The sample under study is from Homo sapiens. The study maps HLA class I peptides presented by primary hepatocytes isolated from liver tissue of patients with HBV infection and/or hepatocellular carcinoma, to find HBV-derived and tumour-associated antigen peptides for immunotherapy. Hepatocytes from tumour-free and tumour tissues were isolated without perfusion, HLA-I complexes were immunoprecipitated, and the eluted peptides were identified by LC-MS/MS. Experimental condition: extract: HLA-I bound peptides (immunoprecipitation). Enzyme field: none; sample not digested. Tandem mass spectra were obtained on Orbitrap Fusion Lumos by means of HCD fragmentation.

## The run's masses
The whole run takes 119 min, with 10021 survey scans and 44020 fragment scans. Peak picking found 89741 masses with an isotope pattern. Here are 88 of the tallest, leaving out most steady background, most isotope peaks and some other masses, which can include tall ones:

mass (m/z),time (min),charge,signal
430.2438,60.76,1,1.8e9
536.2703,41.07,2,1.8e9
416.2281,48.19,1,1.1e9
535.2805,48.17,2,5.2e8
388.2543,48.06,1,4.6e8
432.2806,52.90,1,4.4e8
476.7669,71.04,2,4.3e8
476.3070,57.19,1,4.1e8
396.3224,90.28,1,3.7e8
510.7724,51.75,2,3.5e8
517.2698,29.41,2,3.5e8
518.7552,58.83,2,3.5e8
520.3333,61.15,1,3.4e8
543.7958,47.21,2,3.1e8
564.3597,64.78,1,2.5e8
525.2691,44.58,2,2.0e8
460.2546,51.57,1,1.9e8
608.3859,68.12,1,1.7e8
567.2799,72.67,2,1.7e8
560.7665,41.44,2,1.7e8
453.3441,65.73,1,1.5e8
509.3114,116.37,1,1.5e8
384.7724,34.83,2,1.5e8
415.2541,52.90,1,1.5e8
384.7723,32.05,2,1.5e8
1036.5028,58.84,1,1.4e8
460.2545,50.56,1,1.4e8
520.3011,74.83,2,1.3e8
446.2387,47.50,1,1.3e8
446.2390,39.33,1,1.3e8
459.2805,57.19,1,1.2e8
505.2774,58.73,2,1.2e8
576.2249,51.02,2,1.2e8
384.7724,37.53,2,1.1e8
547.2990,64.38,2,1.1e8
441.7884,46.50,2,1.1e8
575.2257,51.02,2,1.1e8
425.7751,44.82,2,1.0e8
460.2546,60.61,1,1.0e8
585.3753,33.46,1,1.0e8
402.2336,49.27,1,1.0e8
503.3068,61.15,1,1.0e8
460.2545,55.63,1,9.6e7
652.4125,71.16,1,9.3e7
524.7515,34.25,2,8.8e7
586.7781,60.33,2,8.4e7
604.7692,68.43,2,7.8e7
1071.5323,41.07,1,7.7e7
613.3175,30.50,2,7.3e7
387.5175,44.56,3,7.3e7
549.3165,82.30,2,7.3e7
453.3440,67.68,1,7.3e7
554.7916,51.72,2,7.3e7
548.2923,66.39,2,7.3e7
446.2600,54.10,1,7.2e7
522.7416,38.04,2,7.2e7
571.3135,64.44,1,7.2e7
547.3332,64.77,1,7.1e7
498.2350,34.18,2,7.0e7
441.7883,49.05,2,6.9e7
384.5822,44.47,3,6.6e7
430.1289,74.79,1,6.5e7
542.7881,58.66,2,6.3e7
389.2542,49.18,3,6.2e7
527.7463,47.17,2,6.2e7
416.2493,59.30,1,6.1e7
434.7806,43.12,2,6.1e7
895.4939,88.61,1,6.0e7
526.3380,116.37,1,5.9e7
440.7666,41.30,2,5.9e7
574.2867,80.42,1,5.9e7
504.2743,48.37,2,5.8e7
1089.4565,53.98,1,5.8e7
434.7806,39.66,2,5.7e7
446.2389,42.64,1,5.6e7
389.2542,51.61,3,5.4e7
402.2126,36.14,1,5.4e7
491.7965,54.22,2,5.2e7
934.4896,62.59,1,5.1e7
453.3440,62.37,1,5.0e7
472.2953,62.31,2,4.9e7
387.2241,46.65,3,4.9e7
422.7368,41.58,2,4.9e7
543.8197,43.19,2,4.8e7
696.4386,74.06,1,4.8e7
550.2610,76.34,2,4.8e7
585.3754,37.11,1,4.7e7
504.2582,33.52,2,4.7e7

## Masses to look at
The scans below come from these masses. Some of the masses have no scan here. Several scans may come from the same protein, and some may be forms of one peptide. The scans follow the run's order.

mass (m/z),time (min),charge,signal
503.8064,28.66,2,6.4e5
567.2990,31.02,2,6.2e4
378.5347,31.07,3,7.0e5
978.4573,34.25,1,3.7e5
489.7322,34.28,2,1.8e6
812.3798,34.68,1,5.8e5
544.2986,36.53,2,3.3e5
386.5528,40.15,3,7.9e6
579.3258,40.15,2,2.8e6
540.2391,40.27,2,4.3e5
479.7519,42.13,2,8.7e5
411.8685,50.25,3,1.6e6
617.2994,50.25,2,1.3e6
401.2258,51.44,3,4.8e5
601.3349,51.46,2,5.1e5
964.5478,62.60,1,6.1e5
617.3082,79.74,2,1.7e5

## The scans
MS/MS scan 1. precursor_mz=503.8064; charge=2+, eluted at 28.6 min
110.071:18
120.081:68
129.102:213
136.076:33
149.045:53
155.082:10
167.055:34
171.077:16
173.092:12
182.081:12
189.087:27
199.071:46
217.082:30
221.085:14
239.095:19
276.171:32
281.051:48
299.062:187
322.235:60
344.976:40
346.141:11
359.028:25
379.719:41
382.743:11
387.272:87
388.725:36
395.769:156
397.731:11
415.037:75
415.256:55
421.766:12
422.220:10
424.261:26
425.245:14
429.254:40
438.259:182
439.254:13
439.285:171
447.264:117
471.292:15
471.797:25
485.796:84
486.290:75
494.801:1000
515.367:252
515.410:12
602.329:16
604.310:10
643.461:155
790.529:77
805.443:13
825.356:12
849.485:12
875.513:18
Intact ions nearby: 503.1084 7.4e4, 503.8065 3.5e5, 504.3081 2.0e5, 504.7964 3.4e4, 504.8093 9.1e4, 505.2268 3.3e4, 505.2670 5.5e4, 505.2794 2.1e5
Fragment assignments: y3 = 387.272, y4 = 515.367, y5 = 643.461, y5++ = 322.235, y6 = 790.529, y6++ = 395.769, y7++ = 439.285, b2 = 217.082, b6++ = 388.725, b7 = 875.513, b7++ = 438.259, b2-H2O = 199.071, b3-H2O = 346.141, b5-H2O = 602.329, b6-H2O++ = 379.719, b7-H2O++ = 429.254, a2 = 189.087, precursor-H2O++ = 494.801, internal FK = 276.171, immonium F = 120.081
Best match: ESFKKRVI - 98%
Protein: Nuclear autoantigen Sp-100 (SP100, P23497)

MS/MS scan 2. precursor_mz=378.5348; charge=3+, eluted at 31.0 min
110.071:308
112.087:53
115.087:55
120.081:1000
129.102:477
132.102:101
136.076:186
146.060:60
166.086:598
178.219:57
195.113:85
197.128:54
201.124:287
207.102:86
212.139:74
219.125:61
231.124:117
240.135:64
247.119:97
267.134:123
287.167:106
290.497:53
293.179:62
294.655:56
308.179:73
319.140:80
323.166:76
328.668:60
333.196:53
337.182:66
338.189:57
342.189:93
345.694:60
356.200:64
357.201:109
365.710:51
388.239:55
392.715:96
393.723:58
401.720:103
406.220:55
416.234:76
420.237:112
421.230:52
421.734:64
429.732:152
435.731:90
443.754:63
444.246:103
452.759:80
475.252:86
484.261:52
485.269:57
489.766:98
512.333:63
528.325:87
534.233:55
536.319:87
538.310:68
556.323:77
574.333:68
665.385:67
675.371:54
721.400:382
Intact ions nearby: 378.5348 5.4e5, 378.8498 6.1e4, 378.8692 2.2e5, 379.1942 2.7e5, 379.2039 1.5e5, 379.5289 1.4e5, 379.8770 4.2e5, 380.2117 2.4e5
Fragment assignments: y1 = 166.086, y2 = 267.134, y4 = 536.319, y6 = 721.400, y7++ = 429.732, b3++ = 207.102, y8-NH3++ = 485.269, b2-CH4SO = 212.139, b4-CH4SO = 406.220, precursor-CH4SO+++ = 357.201, internal GQR = 342.189, immonium H = 110.071, immonium R-NH3 = 112.087, immonium F = 120.081
Best match: M[+15.9949]KHGQRITF - 99%
Protein: DnaJ homolog subfamily A member 2 (DNAJA2, O60884)

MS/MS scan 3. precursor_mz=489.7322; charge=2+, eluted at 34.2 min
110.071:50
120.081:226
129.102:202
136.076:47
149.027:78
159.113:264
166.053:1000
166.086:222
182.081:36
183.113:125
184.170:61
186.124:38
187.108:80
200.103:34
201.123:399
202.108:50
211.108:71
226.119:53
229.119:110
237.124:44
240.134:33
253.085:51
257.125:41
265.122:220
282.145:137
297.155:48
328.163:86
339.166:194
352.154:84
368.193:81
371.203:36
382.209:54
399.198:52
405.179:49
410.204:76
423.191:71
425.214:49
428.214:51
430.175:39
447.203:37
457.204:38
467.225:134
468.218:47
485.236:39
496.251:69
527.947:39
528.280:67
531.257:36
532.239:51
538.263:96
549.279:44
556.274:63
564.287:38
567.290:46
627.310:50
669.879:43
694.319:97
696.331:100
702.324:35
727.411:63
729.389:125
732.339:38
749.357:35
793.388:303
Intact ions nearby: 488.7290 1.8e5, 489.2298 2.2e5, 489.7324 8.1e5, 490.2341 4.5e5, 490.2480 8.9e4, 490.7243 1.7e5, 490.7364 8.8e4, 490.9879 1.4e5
Fragment assignments: y1 = 166.053, y2 = 265.122, y3 = 352.154, y4 = 423.191, b2 = 229.119, b5 = 428.214, b6 = 485.236, b7 = 556.274, b8 = 627.310, y4-H2O = 405.179, y9-H2O = 732.339, b2-H2O = 211.108, b3-H2O = 282.145, b4-H2O = 339.166, b5-H2O = 410.204, b6-H2O = 467.225, b7-H2O = 538.263, b9-H2O = 696.331, a2 = 201.123, a7 = 528.280, internal SV-CO = 159.113, internal SV = 187.108, internal AGA = 200.103, internal AGAG = 257.125
Best match: EVAGAGAASVM[+15.9949] - 99%
Protein: Phospholipase A and acyltransferase 3 (PLAAT3, P53816)

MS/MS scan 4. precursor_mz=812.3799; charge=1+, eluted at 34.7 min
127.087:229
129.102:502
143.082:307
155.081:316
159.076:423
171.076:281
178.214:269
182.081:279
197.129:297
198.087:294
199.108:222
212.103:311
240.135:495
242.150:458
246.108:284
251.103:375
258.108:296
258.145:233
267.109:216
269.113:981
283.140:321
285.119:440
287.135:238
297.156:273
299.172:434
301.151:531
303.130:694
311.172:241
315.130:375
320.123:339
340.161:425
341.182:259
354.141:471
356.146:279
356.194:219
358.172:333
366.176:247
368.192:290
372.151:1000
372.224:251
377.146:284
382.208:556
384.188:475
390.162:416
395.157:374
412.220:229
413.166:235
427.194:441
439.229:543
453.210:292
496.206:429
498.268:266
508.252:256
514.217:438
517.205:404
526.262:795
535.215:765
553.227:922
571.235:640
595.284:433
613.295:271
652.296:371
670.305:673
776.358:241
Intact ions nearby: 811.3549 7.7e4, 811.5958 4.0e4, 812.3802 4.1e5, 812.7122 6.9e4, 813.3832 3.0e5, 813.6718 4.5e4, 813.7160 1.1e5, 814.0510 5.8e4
Fragment assignments: y1 = 182.081, y2 = 269.113, y3 = 356.146, y4 = 413.166, y5 = 514.217, y6 = 571.235, y7 = 670.305, b2 = 143.082, b3 = 242.150, b4 = 299.172, y2-H2O = 251.103, y4-H2O = 395.157, y5-H2O = 496.206, y6-H2O = 553.227, y7-H2O = 652.296, b5-H2O = 382.208, b6-H2O = 439.229, b7-H2O = 526.262, b8-H2O = 613.295, internal VGT-H2O = 240.135, internal TGS = 246.108, internal VGT = 258.145, internal GTGS = 303.130
Best match: AAVGTGSSY - 99%
Protein: Transcription factor JunB (JUNB, P17275)

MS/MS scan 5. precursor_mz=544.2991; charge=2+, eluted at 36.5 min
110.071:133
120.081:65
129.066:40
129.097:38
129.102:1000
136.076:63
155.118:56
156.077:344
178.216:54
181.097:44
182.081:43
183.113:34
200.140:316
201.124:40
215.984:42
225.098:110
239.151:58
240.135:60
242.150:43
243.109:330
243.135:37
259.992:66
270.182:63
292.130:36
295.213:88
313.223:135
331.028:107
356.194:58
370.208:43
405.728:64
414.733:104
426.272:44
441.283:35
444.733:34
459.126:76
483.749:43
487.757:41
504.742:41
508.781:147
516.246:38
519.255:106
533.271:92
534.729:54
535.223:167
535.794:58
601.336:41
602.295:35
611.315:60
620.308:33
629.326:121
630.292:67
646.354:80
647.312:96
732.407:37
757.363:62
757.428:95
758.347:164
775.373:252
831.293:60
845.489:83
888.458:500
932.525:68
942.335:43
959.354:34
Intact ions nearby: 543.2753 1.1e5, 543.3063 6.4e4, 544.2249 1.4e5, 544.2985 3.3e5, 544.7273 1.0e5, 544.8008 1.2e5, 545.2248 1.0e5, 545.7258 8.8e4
Fragment assignments: y1 = 156.077, y2 = 243.109, y3 = 356.194, y4 = 519.255, y5 = 647.312, y6 = 775.373, y7 = 888.458, y7++ = 444.733, y8++ = 508.781, b2 = 200.140, b3 = 313.223, b4 = 441.283, b6 = 732.407, b7 = 845.489, b8 = 932.525, y2-H2O = 225.098, y5-NH3 = 630.292, y6-H2O = 757.363, y6-NH3 = 758.347, b2-NH3 = 183.113, b3-H2O = 295.213, b7-NH3++ = 414.733, internal IS = 201.124, internal IQ = 242.150, internal QY = 292.130, internal IQQ = 370.208, internal IQQY = 533.271, immonium H = 110.071, immonium Y = 136.076
Best match: AKIQQYISH - 99%
Protein: Endoribonuclease LACTB2 (LACTB2, Q53H82)

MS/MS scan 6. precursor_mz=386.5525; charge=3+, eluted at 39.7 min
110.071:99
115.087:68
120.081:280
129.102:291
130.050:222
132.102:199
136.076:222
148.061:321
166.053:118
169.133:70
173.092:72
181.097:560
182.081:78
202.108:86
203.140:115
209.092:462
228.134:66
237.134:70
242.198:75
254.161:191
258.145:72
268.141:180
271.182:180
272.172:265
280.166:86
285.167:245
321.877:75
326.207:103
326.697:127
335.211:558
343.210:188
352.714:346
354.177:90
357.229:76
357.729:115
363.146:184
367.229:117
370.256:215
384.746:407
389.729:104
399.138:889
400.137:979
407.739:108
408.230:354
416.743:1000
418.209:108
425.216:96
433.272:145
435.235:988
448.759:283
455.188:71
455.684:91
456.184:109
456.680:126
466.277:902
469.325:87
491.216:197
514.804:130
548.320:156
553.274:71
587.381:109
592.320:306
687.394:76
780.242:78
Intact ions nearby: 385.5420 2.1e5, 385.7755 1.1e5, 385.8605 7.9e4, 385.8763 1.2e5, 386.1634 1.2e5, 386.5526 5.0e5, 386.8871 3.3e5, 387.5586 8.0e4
Fragment assignments: y1 = 182.081, y3 = 435.235, y4 = 548.320, y5++ = 352.714, y6++ = 416.743, y7++ = 466.277, y8++ = 514.804, y3-NH3 = 418.209, y5-NH3 = 687.394, y6-NH3++ = 408.230, b2-H2O = 209.092, b5-H2O = 592.320, immonium Y = 136.076
Best match: EPVQRIPRY - 99%
Protein: FYVE, RhoGEF and PH domain-containing protein 2 (FGD2, Q7Z6J4) (or a close relative)

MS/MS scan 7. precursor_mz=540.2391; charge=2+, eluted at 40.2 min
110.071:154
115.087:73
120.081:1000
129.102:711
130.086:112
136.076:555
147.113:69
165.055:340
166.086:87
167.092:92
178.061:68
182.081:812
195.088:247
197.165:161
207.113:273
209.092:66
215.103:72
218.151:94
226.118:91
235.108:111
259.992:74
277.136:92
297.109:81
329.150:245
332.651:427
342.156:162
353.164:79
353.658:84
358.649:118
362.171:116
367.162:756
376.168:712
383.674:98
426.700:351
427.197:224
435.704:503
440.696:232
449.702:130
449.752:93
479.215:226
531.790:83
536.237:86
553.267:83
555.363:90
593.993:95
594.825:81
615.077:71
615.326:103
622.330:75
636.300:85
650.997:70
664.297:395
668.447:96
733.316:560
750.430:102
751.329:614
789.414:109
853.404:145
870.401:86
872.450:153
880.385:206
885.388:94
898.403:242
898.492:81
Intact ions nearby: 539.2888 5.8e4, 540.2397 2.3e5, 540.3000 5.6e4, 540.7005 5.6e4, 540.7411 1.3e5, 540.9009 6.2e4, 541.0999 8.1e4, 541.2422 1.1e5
Fragment assignments: y1 = 182.081, y2 = 329.150, y7 = 885.388, b2 = 195.088, b3 = 342.156, b4 = 479.215, b5 = 536.237, b6 = 664.297, b6++ = 332.651, b7 = 751.329, b7++ = 376.168, b8 = 898.403, b8++ = 449.702, b7-H2O = 733.316, b7-H2O++ = 367.162, b8-H2O = 880.385, b8-H2O++ = 440.696, a2 = 167.092, a6 = 636.300, a8 = 870.401, internal SF-CO = 207.113, internal SF = 235.108, immonium H = 110.071, immonium F = 120.081, immonium Y = 136.076
Best match: GHFHGQSFY - 99%
Protein: Paired immunoglobulin-like type 2 receptor beta (PILRB, Q9UKJ0)

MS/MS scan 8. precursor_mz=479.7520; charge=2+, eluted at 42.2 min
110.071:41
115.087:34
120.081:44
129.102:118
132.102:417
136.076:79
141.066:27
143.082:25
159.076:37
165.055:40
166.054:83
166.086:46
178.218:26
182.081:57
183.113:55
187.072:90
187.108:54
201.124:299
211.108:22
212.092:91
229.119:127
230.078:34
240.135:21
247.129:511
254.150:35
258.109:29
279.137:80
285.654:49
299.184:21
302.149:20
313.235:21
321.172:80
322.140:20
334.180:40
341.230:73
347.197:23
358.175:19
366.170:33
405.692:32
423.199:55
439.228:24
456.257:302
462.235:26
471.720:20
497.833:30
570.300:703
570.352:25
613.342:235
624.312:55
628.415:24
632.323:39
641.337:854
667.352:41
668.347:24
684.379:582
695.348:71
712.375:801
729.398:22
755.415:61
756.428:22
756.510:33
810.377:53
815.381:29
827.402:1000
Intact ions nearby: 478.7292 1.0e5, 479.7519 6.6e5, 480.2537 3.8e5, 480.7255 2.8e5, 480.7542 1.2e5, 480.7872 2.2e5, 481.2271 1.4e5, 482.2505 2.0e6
Fragment assignments: y1 = 132.102, y2 = 247.129, b3 = 341.230, b4 = 456.257, b5 = 570.300, b5++ = 285.654, b6 = 641.337, b6++ = 321.172, b7 = 712.375, b8 = 827.402, y2-H2O = 229.119, b4-NH3 = 439.228, b6-NH3 = 624.312, b7-NH3 = 695.348, b8-NH3 = 810.377, b8-NH3++ = 405.692, a3 = 313.235, a6 = 613.342, a7 = 684.379, internal AA-CO = 115.087, internal AA = 143.082, internal AD-CO = 159.076, internal AD = 187.072, internal DN = 230.078, internal AAD = 258.109
Best match: RAIDNAADL - 99%
Protein: Sorting nexin-8 (SNX8, Q9Y5X2)

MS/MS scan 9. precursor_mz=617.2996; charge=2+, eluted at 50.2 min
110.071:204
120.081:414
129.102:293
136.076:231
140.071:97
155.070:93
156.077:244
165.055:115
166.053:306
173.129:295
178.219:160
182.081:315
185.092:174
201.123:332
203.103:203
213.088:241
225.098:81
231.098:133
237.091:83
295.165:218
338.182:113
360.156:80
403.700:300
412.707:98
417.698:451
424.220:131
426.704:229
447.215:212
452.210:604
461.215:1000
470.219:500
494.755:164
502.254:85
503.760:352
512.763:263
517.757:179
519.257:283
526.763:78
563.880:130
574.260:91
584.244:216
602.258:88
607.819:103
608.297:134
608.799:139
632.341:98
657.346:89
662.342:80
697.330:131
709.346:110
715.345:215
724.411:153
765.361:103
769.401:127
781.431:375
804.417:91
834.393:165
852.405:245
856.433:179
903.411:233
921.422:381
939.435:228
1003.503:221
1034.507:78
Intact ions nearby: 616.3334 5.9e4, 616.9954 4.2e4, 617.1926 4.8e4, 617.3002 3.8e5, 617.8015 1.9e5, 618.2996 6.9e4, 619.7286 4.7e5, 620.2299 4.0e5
Fragment assignments: y1 = 182.081, y2 = 295.165, y4 = 519.257, y5 = 632.341, y6 = 769.401, y7 = 856.433, y8 = 1003.503, y8++ = 502.254, b2 = 231.098, b5 = 602.258, b6 = 715.345, b7 = 852.405, b7++ = 426.704, b8 = 939.435, b8++ = 470.219, b9++ = 526.763, b2-H2O = 213.088, b3-H2O = 360.156, b5-H2O = 584.244, b6-H2O = 697.330, b7-H2O = 834.393, b7-H2O++ = 417.698, b8-H2O = 921.422, b8-H2O++ = 461.215, b9-H2O = 1034.507, b9-H2O++ = 517.757, a2 = 203.103, a5 = 574.260, precursor-H2O++ = 608.297, internal SI-CO = 173.129, internal SI = 201.123, internal SH = 225.098, internal SHI = 338.182, immonium H = 110.071, immonium F = 120.081, immonium Y = 136.076, precursor-H2O++ iso1 = 608.799
Best match: ETFSHIHSIY - 99%
Protein: Glucose-6-phosphatase catalytic subunit 1 (G6PC1, P35575)

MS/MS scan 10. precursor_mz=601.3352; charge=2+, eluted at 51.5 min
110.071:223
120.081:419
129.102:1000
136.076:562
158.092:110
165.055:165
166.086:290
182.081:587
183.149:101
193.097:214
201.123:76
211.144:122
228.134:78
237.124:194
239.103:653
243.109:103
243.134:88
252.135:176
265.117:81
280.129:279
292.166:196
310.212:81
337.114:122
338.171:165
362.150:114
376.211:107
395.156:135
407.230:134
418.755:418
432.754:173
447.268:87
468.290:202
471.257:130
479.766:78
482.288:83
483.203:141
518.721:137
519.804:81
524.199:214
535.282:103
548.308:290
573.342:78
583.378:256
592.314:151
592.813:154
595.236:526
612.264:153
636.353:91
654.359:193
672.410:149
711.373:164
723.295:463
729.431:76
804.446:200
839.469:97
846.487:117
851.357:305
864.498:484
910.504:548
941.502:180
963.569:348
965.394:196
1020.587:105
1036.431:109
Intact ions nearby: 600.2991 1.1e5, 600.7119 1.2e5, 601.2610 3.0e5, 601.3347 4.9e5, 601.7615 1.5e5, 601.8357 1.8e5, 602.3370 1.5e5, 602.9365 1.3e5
Fragment assignments: y1 = 182.081, y2 = 239.103, y3 = 338.171, y5 = 548.308, y6 = 711.373, y7 = 839.469, y8 = 910.504, y9++ = 519.804, b2 = 292.166, b5 = 654.359, b6++ = 376.211, b7 = 864.498, b7++ = 432.754, b8 = 963.569, b8++ = 482.288, b9 = 1020.587, b5-H2O = 636.353, b7-H2O = 846.487, internal PIV = 310.212, immonium Y = 136.076
Best match: YKAKYPIVGY - 99%
Protein: Neudesin (NENF, Q9UMX5)

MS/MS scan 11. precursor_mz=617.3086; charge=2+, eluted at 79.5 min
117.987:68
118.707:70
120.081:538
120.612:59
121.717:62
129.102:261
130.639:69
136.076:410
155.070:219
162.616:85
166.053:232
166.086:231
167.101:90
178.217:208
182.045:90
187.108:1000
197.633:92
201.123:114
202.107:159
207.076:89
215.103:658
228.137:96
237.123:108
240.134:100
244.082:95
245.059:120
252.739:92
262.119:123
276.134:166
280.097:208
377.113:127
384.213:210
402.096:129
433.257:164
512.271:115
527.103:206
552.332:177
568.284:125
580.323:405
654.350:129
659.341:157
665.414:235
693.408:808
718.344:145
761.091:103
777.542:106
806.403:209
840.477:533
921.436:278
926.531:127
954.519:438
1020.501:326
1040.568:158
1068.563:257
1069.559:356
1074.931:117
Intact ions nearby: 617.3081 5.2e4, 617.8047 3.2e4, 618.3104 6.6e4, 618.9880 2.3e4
Fragment assignments: y1 = 166.053, y2 = 280.097, b3 = 433.257, b4 = 580.323, b5 = 693.408, b6 = 840.477, b7 = 954.519, b8 = 1068.563, y3-NH3 = 377.113, a4 = 552.332, a5 = 665.414, a7 = 926.531, a8 = 1040.568, immonium F = 120.081, immonium Y = 136.076
Best match: RYLFLFNNM[+15.9949] - 99%
Protein: FYVE, RhoGEF and PH domain-containing protein 2 (FGD2, Q7Z6J4) (or a close relative)

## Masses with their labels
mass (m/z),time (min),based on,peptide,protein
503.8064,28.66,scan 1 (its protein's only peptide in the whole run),ESFKKRVI,SP100 (rests on one peptide)
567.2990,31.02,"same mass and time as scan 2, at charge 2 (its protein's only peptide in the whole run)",M[+15.9949]KHGQRITF,DNAJA2 (rests on one peptide)
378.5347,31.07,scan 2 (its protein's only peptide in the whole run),M[+15.9949]KHGQRITF,DNAJA2 (rests on one peptide)
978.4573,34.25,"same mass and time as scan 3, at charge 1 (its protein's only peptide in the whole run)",EVAGAGAASVM[+15.9949],PLAAT3 (rests on one peptide)
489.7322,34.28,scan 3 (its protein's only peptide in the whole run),EVAGAGAASVM[+15.9949],PLAAT3 (rests on one peptide)
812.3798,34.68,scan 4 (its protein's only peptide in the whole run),AAVGTGSSY,JUNB (rests on one peptide)
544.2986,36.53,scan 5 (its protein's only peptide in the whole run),AKIQQYISH,LACTB2 (rests on one peptide)
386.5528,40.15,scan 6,EPVQRIPRY,FGD2 (or a close relative)
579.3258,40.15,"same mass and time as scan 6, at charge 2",EPVQRIPRY,FGD2 (or a close relative)
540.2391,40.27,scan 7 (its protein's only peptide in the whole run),GHFHGQSFY,PILRB (rests on one peptide)
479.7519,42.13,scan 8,RAIDNAADL,SNX8
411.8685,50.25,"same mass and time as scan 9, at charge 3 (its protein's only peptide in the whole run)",ETFSHIHSIY,G6PC1 (rests on one peptide)
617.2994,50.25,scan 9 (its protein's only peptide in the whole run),ETFSHIHSIY,G6PC1 (rests on one peptide)
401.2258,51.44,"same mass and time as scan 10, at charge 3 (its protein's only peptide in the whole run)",YKAKYPIVGY,NENF (rests on one peptide)
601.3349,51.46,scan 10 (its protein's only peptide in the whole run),YKAKYPIVGY,NENF (rests on one peptide)
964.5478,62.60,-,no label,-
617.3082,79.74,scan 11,RYLFLFNNM[+15.9949],FGD2 (or a close relative)

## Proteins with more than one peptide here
- Scans 6 and 11: 2 peptides of FYVE, RhoGEF and PH domain-containing protein 2 (FGD2, Q7Z6J4). These scans cover residues 244-252 and 339-347 of its 655 residues. Each could also come from a close relative.